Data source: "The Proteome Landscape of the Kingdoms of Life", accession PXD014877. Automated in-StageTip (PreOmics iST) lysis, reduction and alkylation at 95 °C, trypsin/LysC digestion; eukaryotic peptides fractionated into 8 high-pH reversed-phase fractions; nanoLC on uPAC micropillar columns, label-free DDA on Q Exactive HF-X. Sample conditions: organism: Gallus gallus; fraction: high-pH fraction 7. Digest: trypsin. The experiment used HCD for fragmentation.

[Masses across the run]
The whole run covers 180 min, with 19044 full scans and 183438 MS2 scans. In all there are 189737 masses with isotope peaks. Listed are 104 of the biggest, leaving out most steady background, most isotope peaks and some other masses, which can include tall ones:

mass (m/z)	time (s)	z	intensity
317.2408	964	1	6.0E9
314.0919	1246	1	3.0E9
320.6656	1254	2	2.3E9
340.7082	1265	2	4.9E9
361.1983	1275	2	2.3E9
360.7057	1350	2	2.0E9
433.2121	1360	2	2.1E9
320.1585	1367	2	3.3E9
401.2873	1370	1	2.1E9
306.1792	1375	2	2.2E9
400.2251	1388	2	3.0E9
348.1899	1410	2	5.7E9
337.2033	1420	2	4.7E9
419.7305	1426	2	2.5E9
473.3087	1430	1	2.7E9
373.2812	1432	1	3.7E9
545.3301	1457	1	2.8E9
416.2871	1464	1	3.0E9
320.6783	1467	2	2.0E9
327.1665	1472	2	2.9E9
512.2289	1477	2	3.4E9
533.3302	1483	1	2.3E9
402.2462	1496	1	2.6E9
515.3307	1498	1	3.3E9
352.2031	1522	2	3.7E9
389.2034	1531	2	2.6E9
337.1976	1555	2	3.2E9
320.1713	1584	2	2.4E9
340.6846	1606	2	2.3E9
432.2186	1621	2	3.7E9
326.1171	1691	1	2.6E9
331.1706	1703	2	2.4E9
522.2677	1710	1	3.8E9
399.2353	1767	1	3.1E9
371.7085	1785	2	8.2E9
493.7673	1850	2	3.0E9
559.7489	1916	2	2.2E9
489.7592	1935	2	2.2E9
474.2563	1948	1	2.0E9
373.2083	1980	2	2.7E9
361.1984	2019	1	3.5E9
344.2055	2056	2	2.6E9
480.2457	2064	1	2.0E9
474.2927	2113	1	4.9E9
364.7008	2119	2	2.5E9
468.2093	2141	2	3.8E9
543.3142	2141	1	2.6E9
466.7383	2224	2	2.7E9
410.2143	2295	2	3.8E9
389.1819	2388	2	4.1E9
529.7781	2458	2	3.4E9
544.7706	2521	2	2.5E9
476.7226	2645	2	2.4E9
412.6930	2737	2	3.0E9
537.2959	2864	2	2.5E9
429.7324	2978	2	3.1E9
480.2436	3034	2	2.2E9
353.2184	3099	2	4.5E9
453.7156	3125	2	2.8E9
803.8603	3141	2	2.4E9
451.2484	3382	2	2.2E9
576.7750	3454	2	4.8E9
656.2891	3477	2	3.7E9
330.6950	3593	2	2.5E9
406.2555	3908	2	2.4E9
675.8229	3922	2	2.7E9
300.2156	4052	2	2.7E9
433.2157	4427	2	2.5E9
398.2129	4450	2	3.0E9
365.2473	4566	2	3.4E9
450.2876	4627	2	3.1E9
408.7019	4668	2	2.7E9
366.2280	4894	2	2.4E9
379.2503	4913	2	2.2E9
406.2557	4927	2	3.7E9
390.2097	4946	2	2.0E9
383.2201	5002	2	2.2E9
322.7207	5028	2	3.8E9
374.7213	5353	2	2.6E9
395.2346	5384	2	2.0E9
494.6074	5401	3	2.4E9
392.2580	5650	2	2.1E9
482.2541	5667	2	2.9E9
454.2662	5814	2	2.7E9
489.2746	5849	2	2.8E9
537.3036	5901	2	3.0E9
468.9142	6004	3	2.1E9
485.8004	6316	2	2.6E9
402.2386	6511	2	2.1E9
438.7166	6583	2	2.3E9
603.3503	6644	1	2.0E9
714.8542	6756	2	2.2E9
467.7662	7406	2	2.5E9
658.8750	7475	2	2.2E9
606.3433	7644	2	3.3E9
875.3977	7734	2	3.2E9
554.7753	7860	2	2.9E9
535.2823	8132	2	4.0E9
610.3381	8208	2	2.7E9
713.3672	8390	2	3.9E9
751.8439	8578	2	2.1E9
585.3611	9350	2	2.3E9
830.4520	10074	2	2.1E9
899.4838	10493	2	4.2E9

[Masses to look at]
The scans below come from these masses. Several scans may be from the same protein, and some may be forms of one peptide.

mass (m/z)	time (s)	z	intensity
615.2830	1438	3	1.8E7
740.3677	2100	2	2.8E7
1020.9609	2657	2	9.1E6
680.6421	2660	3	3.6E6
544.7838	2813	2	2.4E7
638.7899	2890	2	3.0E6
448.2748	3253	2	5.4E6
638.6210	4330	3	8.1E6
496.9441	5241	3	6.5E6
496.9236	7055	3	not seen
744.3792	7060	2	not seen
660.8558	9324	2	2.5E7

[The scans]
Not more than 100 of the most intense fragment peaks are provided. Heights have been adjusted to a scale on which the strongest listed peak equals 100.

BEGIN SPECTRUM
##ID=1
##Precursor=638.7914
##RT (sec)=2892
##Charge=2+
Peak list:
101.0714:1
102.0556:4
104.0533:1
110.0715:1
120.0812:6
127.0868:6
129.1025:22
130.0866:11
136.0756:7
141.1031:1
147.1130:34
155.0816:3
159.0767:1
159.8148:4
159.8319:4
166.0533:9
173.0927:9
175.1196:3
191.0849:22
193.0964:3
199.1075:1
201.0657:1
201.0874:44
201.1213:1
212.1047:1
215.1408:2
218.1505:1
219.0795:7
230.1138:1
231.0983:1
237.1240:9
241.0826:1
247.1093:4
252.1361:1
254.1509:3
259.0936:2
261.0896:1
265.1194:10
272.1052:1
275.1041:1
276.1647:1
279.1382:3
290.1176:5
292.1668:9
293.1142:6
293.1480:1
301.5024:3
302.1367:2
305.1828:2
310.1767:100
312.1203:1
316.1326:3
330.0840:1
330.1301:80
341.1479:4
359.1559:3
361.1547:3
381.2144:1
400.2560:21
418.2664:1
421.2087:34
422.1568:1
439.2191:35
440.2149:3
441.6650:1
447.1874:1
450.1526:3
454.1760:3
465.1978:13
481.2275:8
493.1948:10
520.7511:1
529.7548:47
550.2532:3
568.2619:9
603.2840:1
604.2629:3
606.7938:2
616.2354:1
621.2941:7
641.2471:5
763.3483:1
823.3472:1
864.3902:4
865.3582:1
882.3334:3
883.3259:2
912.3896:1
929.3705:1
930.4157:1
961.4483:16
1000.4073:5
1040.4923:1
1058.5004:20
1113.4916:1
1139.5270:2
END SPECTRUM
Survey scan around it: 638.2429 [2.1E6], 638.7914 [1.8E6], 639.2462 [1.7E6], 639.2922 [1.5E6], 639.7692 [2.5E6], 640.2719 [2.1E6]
Marked peaks:
104.0533	M immonium
129.1025	y1-H2O
130.0866	y1-NH3
147.1130	y1
155.0816	b2-CH4SO
191.0849	a2
201.1213	y2-NH3
218.1505	y2
219.0795	b2
252.1361	b3-CH4SO
305.1828	y3
316.1326	b3
400.2560	y4-H2O
418.2664	y4
481.2275	y9++
520.7511	y10-H2O++
529.7548	y10++
606.7938	precursor-CH4SO++
763.3483	y7
864.3902	y8
961.4483	y9
1040.4923	y10-H2O
1058.5004	y10
Ranking:
* M[Oxidation]APPTDDDLSAK 99%

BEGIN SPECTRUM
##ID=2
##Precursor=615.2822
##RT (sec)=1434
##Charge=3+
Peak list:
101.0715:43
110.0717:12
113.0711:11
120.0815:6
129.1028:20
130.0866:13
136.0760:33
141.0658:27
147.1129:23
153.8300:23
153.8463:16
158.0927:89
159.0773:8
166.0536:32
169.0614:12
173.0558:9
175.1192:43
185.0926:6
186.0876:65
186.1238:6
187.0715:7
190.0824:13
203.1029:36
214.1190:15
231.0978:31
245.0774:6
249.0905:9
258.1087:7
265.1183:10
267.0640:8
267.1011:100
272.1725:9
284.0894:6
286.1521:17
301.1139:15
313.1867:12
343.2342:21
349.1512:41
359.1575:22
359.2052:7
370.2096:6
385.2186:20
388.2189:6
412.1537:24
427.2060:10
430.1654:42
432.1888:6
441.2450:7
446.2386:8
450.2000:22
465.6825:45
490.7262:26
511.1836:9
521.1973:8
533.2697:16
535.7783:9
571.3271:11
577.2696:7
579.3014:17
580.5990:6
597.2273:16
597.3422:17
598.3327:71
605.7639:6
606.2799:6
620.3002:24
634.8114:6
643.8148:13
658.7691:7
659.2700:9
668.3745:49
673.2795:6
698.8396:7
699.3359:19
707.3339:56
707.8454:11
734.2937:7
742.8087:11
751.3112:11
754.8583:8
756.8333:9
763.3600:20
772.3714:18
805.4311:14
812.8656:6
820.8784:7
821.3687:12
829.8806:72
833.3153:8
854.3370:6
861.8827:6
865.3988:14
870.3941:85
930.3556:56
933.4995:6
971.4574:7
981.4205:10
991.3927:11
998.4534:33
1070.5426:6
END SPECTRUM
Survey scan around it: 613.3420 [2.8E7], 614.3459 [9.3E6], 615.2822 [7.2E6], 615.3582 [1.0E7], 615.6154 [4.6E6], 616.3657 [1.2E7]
Marked peaks:
101.0715	Q immonium
110.0717	H immonium
129.1028	y1-H2O
130.0866	y1-NH3
147.1129	y1
158.0927	a2
169.0614	b2-NH3
186.0876	b2
284.0894	b3-NH3
301.1139	b3
343.2342	y3
535.7783	y9++
571.3271	y5
577.2696	y15+++
579.3014	y10++
634.8114	y11-H2O++
643.8148	y11++
668.3745	y6
698.8396	y12-H2O++
699.3359	y12-NH3++
707.8454	y12++
751.3112	b13++
763.3600	y13-H2O++
772.3714	y13++
805.4311	y7
820.8784	y14-H2O++
821.3687	y14-NH3++
829.8806	y14++
865.3988	y15++
933.4995	y8
1070.5426	y9
Ranking:
* NADEQESHQHPNNPVK 99%

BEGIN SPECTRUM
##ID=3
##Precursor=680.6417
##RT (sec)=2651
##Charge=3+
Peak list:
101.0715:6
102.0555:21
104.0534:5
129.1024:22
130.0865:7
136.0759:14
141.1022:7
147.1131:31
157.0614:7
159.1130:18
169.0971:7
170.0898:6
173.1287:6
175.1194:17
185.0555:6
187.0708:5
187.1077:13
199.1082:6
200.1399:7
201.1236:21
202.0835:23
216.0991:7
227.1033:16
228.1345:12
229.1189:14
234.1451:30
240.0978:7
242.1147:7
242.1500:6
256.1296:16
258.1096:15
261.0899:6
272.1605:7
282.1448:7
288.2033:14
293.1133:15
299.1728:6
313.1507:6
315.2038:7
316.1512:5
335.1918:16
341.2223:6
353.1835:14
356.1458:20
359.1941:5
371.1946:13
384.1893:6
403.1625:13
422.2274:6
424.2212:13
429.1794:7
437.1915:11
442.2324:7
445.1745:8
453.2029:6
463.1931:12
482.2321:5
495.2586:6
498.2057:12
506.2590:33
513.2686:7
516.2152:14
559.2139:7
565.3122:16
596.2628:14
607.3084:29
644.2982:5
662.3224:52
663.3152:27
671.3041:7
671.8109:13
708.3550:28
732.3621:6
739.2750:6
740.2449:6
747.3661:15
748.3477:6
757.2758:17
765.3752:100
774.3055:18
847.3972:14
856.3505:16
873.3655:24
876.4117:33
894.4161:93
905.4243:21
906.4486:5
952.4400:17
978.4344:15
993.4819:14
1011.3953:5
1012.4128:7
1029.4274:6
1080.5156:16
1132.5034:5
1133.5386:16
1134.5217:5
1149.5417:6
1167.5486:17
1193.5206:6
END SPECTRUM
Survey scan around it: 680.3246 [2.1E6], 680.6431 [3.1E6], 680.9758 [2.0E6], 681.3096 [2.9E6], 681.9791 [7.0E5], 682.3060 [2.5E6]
Marked peaks:
102.0555	E immonium
129.1024	y1-H2O
130.0865	y1-NH3
147.1131	y1
159.1130	internal VS-CO
169.0971	internal VS-H2O
185.0555	b2-NH3
187.0708	internal EG
187.1077	internal VS
201.1236	internal VE-CO
202.0835	b2
216.0991	internal NT
229.1189	internal VE
234.1451	y2
316.1512	internal SVE
335.1918	y3
445.1745	b4
506.2590	y5
559.2139	b5
607.3084	y6
708.3550	y7
732.3621	y15-H2O++
747.3661	y8-H2O
748.3477	y8-NH3
757.2758	b7-NH3
765.3752	y8
774.3055	b7
856.3505	b8-NH3
873.3655	b8
876.4117	y9-H2O
894.4161	y9
993.4819	y10
1029.4274	b10-H2O
1080.5156	y11
1149.5417	y12-H2O
1167.5486	y12
Ranking:
* SNENNTNVSSVEGTTGNTSK 99%

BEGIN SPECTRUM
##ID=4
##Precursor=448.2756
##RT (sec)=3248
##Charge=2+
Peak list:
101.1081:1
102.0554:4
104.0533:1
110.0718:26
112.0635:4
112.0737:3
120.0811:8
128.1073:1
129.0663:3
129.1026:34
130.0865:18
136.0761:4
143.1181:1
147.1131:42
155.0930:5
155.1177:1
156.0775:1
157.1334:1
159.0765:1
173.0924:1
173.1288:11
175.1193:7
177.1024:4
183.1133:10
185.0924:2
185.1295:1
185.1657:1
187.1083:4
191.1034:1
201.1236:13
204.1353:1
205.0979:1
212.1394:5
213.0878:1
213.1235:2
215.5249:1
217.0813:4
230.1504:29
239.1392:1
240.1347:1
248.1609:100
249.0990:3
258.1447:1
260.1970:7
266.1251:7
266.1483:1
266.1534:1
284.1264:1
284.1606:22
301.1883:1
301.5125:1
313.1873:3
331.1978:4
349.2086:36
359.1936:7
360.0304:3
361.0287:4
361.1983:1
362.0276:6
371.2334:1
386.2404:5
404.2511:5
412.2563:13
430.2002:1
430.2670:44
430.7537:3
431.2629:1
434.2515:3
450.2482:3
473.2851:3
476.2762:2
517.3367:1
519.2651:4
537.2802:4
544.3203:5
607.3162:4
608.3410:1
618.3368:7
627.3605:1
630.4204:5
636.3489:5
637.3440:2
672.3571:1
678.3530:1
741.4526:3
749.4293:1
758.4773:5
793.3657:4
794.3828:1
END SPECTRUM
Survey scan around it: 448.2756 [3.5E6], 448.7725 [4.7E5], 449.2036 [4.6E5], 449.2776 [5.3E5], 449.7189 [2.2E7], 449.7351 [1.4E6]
Marked peaks:
101.1081	K immonium
110.0718	H immonium
129.1026	y1-H2O
130.0865	y1-NH3
147.1131	y1
240.1347	internal ASV-H2O
249.0990	b2-NH3
258.1447	internal ASV
260.1970	y2
266.1251	b2
313.1873	internal QLA
361.1983	b3-H2O
371.2334	y7-NH3++
450.2482	b4
517.3367	y5
519.2651	b5-H2O
537.2802	b5
618.3368	b6-H2O
630.4204	y6
636.3489	b6
741.4526	y7-NH3
749.4293	b7
758.4773	y7
Ranking:
* HQLASVLK 75%
* HQIIGSLK 10%
The fragments do not clearly separate these candidates.

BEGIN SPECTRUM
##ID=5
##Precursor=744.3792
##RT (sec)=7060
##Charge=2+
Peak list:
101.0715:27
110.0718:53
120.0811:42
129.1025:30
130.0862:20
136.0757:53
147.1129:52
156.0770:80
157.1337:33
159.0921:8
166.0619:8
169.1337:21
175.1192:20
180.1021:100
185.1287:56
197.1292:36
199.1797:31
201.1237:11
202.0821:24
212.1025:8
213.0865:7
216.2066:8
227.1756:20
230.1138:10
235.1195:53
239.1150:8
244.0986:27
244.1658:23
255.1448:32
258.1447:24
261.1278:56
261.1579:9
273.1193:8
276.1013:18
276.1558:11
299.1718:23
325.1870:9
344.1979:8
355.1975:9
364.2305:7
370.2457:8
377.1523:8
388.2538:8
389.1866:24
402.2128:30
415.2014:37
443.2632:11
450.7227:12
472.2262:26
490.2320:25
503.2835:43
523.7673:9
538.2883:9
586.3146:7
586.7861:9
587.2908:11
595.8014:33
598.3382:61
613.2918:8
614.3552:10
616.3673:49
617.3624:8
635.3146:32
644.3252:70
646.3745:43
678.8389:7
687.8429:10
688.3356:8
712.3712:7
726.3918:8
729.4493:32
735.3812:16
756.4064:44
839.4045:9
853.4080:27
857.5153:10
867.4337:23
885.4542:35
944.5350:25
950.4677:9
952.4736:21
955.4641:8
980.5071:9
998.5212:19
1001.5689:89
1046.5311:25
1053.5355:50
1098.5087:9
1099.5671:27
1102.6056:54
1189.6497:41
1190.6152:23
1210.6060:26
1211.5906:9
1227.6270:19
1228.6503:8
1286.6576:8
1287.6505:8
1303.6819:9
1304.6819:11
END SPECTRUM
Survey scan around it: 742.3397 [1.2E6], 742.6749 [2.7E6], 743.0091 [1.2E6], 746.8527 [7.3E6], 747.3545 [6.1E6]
Marked peaks:
110.0718	H immonium
129.1025	y1-H2O
130.0862	y1-NH3
136.0757	Y immonium
147.1129	y1
159.0921	W immonium
201.1237	b2
258.1447	y2-H2O
276.1558	y2
402.2128	b7-H2O++
415.2014	internal VWE
538.2883	y4
586.7861	y9-H2O++
587.2908	y9-NH3++
595.8014	y9++
635.3146	y10-H2O++
644.3252	y10++
678.8389	y11-H2O++
687.8429	y11++
735.3812	precursor-H2O++
853.4080	y6
950.4677	b8
952.4736	y7
1053.5355	y8
1287.6505	y10
Ranking:
* ISPHTVWEYVEK 99%
Probable second peptide in the scan: LANSTGSQILDQLK/2 at m/z 744.41, with b2 185.1287, b3 299.1718, y3 388.2538, y4 503.2835, y5 616.3673, y6 729.4493, y7 857.5153, y9 1001.5689, y10 1102.6056, y11 1189.6497, y12 1303.6819

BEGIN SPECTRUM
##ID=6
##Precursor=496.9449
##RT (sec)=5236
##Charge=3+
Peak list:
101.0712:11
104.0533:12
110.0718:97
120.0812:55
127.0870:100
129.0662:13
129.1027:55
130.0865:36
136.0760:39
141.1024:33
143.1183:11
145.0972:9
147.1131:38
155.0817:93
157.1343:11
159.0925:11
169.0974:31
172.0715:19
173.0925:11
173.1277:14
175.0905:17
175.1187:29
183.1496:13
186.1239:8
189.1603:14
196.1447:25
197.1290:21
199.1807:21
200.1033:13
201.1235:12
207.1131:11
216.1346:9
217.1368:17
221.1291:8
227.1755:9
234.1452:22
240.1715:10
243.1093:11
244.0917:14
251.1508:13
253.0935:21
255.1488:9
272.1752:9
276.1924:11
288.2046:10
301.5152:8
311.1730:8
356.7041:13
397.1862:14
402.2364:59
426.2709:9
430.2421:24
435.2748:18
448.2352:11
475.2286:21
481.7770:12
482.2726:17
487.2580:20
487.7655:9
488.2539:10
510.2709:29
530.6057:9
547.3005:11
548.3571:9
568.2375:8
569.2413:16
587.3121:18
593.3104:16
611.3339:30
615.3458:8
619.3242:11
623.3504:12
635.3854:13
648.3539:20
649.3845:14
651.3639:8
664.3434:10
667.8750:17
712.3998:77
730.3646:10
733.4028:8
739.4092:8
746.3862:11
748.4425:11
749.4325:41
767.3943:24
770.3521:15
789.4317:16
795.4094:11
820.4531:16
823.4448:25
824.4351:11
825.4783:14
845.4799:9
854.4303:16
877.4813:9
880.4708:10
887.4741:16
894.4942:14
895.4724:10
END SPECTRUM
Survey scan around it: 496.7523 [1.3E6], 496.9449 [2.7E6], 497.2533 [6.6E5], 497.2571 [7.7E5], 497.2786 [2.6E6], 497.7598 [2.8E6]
Marked peaks:
110.0718	H immonium
127.0870	a2
129.1027	y1-H2O
130.0865	y1-NH3
147.1131	y1
155.0817	b2
216.1346	y2-H2O
234.1452	y2
240.1715	a3
311.1730	internal PNV
356.7041	y7++
397.1862	internal SATH
402.2364	y4
481.7770	y9++
611.3339	y12++
615.3458	y6
664.3434	b7
667.8750	y13++
712.3998	y7
825.4783	y8
Ranking:
* GPISATHLPNVPASK 99%

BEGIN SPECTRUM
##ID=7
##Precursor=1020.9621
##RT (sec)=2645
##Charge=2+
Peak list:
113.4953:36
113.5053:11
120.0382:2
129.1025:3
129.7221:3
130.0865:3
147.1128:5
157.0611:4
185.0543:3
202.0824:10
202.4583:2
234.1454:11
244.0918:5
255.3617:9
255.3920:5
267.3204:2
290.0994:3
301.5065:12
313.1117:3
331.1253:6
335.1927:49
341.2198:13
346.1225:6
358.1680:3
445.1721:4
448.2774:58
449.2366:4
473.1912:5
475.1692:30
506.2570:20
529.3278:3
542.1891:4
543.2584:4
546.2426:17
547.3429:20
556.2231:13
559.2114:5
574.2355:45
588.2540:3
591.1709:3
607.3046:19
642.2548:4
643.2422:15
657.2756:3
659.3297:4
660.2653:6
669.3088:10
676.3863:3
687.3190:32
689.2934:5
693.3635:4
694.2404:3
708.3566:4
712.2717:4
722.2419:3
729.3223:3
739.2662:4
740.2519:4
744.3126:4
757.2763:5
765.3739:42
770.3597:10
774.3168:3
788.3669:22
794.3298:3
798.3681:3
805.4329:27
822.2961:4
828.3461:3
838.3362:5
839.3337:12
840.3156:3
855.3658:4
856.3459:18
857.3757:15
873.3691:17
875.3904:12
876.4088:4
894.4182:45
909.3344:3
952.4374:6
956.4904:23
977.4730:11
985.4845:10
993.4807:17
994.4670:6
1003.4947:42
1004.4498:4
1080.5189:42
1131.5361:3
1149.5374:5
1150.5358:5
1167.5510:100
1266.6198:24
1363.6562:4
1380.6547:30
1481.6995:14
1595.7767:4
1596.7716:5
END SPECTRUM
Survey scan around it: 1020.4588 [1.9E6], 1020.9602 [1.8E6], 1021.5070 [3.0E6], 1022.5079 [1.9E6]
Marked peaks:
129.1025	y1-H2O
130.0865	y1-NH3
147.1128	y1
185.0543	b2-NH3
202.0824	b2
234.1454	y2
244.0918	internal NE
313.1117	b3-H2O
331.1253	b3
335.1927	y3
445.1721	b4
449.2366	y4
506.2570	y5
542.1891	b5-NH3
559.2114	b5
607.3046	y6
642.2548	b6-H2O
660.2653	b6
708.3566	y7
757.2763	b7-NH3
765.3739	y8
855.3658	b8-H2O
856.3459	b8-NH3
873.3691	b8
876.4088	y9-H2O
894.4182	y9
993.4807	y10
1080.5189	y11
1149.5374	y12-H2O
1150.5358	y12-H2O iso1
1167.5510	y12
1266.6198	y13
1380.6547	y14
1481.6995	y15
Ranking:
* SNENNTNVSSVEGTTGNTSK at M+1 99%

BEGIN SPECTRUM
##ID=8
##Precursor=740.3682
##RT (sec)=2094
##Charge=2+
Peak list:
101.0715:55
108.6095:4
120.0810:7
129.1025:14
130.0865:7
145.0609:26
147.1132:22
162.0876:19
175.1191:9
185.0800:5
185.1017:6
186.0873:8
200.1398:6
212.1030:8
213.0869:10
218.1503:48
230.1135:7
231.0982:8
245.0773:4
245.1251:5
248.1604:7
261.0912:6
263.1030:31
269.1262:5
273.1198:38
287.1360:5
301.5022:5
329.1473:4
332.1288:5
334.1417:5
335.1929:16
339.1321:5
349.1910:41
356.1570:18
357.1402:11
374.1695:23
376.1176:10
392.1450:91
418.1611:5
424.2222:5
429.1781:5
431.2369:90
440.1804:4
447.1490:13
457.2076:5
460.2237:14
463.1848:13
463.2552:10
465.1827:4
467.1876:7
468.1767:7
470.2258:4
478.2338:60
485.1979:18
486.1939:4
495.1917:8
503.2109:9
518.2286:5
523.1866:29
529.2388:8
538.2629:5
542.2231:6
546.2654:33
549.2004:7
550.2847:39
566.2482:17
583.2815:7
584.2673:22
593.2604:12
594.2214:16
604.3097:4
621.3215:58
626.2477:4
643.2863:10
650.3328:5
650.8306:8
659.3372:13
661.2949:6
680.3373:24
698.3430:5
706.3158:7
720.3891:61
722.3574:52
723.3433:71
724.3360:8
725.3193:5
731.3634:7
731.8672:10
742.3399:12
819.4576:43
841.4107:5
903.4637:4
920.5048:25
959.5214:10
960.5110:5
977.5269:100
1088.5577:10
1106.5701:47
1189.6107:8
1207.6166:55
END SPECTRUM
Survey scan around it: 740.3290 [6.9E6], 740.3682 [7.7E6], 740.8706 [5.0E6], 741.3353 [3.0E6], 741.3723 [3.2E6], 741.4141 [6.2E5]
Marked peaks:
101.0715	Q immonium
129.1025	y1-H2O
130.0865	y1-NH3
145.0609	b2
147.1132	y1
186.0873	internal GQ
212.1030	internal QT-H2O
213.0869	internal TE-H2O
230.1135	internal QT
231.0982	internal TE
245.1251	a3
248.1604	y2
269.1262	internal GQT-H2O
273.1198	b3
287.1360	internal GQT
335.1929	y3
356.1570	b4-H2O
357.1402	b4-NH3
374.1695	b4
463.2552	y4
485.1979	b5-H2O
503.2109	b5
542.2231	b6-H2O
550.2847	y5
604.3097	y12++
621.3215	y6
659.3372	y13-H2O++
720.3891	y7
731.3634	precursor-H2O++
731.8672	precursor-H2O++ iso1
742.3399	b8-H2O
819.4576	y8
841.4107	b9-H2O
920.5048	y9
959.5214	y10-H2O
977.5269	y10
1088.5577	y11-H2O
1106.5701	y11
1189.6107	y12-H2O
1207.6166	y12
Ranking:
* SGQTEGTVVASQSTK 99%

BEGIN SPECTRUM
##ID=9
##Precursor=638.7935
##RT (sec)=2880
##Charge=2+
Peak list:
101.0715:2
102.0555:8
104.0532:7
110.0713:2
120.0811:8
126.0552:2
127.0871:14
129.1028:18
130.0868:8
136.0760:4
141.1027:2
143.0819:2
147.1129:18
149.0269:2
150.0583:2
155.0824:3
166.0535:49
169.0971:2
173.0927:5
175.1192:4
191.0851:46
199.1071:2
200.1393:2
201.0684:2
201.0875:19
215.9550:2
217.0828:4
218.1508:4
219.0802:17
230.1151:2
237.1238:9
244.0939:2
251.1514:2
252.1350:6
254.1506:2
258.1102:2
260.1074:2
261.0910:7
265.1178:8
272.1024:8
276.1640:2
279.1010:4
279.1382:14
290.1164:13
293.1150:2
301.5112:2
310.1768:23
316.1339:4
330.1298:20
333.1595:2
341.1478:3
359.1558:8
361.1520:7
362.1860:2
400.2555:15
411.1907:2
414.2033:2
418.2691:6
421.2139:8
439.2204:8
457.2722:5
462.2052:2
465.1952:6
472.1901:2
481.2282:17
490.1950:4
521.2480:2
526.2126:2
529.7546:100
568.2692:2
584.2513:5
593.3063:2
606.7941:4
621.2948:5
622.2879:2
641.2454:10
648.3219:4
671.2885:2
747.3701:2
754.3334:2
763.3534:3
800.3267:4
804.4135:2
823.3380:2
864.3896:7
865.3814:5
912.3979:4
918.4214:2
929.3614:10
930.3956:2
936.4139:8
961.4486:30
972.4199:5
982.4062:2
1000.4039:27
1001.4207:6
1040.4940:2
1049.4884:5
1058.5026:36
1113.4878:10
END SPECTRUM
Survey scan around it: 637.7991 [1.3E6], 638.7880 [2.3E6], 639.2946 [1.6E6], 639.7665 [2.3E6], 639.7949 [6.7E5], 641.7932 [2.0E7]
Same precursor as scan 1 and at about the same time. The peaks in common include scan 1's y2, y4, y7, y8, y9, y9++, y10 and y10++.
Marked peaks:
104.0532	M immonium
129.1028	y1-H2O
130.0868	y1-NH3
141.1027	internal AP-CO
147.1129	y1
155.0824	b2-CH4SO
169.0971	internal AP
191.0851	a2
199.1071	internal PT
200.1393	y2-H2O
201.0684	b2-H2O
217.0828	internal TD
218.1508	y2
219.0802	b2
252.1350	b3-CH4SO
316.1339	b3
400.2555	y4-H2O
411.1907	internal PPTD
418.2691	y4
481.2282	y9++
526.2126	internal PPTDD
529.7546	y10++
606.7941	precursor-CH4SO++
641.2454	internal PPTDDD
648.3219	y6
763.3534	y7
864.3896	y8
961.4486	y9
1040.4940	y10-H2O
1058.5026	y10
Ranking:
* M[Oxidation]APPTDDDLSAK 90%

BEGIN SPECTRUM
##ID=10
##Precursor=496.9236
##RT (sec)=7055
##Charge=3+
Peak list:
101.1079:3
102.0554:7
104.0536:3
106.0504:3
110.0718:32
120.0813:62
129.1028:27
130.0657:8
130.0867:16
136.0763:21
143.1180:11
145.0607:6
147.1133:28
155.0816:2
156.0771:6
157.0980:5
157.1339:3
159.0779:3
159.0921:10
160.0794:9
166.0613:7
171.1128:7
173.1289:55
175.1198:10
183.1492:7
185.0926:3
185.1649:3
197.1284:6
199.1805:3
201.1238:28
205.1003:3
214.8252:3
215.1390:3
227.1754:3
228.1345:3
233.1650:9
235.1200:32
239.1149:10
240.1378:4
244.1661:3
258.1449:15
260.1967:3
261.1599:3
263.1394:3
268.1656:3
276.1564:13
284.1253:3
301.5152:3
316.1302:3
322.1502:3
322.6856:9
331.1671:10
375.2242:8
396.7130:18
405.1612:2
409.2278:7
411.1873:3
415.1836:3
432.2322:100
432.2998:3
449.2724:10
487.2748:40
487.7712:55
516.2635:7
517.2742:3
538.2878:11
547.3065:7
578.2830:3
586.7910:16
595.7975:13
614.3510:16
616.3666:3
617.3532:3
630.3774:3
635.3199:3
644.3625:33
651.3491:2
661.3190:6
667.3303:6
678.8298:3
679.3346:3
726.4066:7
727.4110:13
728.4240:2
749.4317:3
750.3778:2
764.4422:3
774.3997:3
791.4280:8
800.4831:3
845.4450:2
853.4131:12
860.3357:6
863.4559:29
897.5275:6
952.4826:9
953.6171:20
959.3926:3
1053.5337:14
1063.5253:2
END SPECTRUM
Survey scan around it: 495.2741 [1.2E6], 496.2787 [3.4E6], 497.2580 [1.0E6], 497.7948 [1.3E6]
Marked peaks:
101.1079	K immonium
102.0554	E immonium
110.0718	H immonium
129.1028	y1-H2O
130.0657	y2-NH3++
130.0867	y1-NH3
136.0763	Y immonium
147.1133	y1
159.0921	W immonium
173.1289	a2
201.1238	b2
258.1449	y2-H2O
276.1564	y2
322.1502	internal SPH
375.2242	y3
538.2878	y4
586.7910	y9-H2O++
595.7975	y9++
635.3199	y10-H2O++
667.3303	y5
678.8298	y11-H2O++
679.3346	y11-NH3++
853.4131	y6
952.4826	y7
1053.5337	y8
Ranking:
* ISPHTVWEYVEK at M+1 99%

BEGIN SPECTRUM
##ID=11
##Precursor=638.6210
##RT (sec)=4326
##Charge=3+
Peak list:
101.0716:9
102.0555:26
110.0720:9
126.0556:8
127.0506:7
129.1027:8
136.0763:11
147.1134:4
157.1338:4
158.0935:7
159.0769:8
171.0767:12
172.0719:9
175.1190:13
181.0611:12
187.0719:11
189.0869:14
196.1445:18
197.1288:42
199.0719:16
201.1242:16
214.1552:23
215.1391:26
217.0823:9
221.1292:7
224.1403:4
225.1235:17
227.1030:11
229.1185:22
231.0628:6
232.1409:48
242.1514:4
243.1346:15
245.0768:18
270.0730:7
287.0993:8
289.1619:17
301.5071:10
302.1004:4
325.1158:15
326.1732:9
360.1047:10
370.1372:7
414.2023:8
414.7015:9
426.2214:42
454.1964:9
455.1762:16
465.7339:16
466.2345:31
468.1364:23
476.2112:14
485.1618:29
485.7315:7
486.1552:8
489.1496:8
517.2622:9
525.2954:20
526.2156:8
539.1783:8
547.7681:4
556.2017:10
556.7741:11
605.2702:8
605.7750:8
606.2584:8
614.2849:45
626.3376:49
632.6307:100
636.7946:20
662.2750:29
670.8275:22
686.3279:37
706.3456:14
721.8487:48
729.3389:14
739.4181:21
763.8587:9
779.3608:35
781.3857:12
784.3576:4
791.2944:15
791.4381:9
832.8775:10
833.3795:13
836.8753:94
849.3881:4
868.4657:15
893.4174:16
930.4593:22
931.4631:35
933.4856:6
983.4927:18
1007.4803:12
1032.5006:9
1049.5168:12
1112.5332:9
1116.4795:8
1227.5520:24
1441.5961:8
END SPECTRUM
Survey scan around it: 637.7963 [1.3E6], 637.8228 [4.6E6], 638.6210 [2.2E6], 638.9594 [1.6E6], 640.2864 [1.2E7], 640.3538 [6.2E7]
Marked peaks:
102.0555	a1
110.0720	H immonium
158.0935	y1-NH3
175.1190	y1
189.0869	a2
199.0719	b2-H2O
217.0823	b2
287.0993	internal GND
289.1619	y2
360.1047	internal DED
370.1372	b4-H2O
414.2023	internal NDAI
426.2214	y3
485.1618	b5-H2O
489.1496	internal DEDE
525.2954	y4
547.7681	y9-H2O++
556.2017	b6-H2O
556.7741	y9++
605.7750	y10-NH3++
614.2849	y10++
626.3376	y5
670.8275	y11++
706.3456	y12++
739.4181	y6
763.8587	y13++
849.3881	y15++
868.4657	y7
983.4927	y8
1112.5332	y9
1227.5520	y10
Ranking:
* ESGNDAIDEDELTVHNR 99%

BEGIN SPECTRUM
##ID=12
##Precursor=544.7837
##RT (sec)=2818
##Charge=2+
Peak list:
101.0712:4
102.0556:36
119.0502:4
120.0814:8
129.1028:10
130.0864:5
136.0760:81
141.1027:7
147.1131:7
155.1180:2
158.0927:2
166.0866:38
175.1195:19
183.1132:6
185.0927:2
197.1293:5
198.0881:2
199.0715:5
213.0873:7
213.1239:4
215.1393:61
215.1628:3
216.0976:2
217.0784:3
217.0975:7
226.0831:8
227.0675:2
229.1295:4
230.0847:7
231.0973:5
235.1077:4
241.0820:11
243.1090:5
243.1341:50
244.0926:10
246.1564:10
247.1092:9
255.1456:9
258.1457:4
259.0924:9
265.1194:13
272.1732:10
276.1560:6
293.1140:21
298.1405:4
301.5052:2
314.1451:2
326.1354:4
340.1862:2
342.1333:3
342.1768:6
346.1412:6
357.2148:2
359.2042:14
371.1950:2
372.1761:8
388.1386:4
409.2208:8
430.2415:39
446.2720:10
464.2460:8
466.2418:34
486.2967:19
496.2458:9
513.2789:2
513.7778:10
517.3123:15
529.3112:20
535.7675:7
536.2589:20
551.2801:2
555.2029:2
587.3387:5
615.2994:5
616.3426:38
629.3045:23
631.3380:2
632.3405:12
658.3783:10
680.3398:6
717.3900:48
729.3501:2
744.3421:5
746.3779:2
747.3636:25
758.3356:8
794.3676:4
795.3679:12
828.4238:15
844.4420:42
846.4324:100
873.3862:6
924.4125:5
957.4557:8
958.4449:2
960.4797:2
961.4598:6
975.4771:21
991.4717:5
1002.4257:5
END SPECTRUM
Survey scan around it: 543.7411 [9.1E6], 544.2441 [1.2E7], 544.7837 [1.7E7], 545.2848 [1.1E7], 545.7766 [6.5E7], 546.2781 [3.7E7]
Marked peaks:
102.0556	E immonium
158.0927	y1-NH3
175.1195	y1
185.0927	internal SP
213.0873	internal ET-H2O
215.1393	a2
231.0973	internal ET
241.0820	internal EE-H2O
243.1341	b2
255.1456	y2-NH3
258.1457	internal SVA
259.0924	internal EE
272.1732	y2
342.1768	y3-NH3
359.2042	y3
372.1761	b3
430.2415	y4
529.3112	y5
616.3426	y6
717.3900	y7
828.4238	y8-H2O
846.4324	y8
958.4449	y9-NH3
975.4771	y9
Ranking:
* LEETSVASPR 99%
Probable second peptide in the scan: VM[Oxidation]GEATPLEK/2 at m/z 545.78, with y1 147.1131, b2 247.1092, y2 276.1560, y4 486.2967, y5 587.3387, y6 658.3783, y8 844.4420, y9 991.4717

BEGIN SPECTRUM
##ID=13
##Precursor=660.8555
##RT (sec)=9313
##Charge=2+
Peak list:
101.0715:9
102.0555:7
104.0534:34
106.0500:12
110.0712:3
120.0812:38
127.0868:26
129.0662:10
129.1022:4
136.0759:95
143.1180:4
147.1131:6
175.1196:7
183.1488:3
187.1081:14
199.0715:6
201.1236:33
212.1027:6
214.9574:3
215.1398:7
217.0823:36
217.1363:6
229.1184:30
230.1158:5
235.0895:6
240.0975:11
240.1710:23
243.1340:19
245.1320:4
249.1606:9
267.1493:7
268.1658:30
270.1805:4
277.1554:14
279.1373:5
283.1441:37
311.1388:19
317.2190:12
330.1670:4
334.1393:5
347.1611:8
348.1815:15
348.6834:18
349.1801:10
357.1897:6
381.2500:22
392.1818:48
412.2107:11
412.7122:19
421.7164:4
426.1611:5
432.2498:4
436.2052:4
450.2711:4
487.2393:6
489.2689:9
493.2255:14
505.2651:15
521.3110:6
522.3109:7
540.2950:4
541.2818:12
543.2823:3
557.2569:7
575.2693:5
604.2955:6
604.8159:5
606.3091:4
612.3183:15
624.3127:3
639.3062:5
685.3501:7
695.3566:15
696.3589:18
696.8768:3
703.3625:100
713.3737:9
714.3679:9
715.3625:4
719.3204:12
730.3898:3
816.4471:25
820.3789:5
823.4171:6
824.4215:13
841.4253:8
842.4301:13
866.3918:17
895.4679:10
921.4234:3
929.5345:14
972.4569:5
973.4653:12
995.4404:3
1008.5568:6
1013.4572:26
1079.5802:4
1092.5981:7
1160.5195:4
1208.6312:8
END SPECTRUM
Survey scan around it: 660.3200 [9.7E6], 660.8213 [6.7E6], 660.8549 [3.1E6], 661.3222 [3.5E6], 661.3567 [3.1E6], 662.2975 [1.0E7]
Marked peaks:
129.1022	y1-H2O
136.0759	Y immonium
147.1131	y1
201.1236	a2
229.1184	b2
268.1658	internal PLG
381.2500	internal IPLG
392.1818	b3
436.2052	y4
493.2255	y5
505.2651	b4
557.2569	internal PLGSSD
606.3091	y6
685.3501	y7-H2O
703.3625	y7
816.4471	y8
929.5345	y9
1092.5981	y10
Ranking:
* DLYLIPLGSSDK 99%

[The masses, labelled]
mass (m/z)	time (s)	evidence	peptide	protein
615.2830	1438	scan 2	NADEQESHQHPNNPVK	PHF3
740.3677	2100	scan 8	SGQTEGTVVASQSTK	PHF3
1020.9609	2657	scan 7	SNENNTNVSSVEGTTGNTSK at M+1	PHF3
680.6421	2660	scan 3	SNENNTNVSSVEGTTGNTSK	PHF3
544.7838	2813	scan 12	LEETSVASPR	PHF3
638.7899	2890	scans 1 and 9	M[Oxidation]APPTDDDLSAK	PHF3
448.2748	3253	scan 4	HQLASVLK (uncertain)	PHF3, if the peptide is right
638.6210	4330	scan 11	ESGNDAIDEDELTVHNR	PHF3
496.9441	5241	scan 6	GPISATHLPNVPASK	PHF3
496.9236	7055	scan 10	ISPHTVWEYVEK at M+1	PHF3
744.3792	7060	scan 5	ISPHTVWEYVEK	PHF3
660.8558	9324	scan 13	DLYLIPLGSSDK	PHF3

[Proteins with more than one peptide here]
- Scans 1, 2, 3, 5, 6, 7, 8, 9, 10, 11, 12 and 13: 9 peptides of PHD finger protein 3 (PHF3, A0A8V0X5R8). These scans cover residues 113-129, 135-144, 222-236, 546-561, 932-946, 1149-1160, 1274-1285, 1335-1346 and 1656-1675 of its 2082 residues. Scan 4 may belong here too.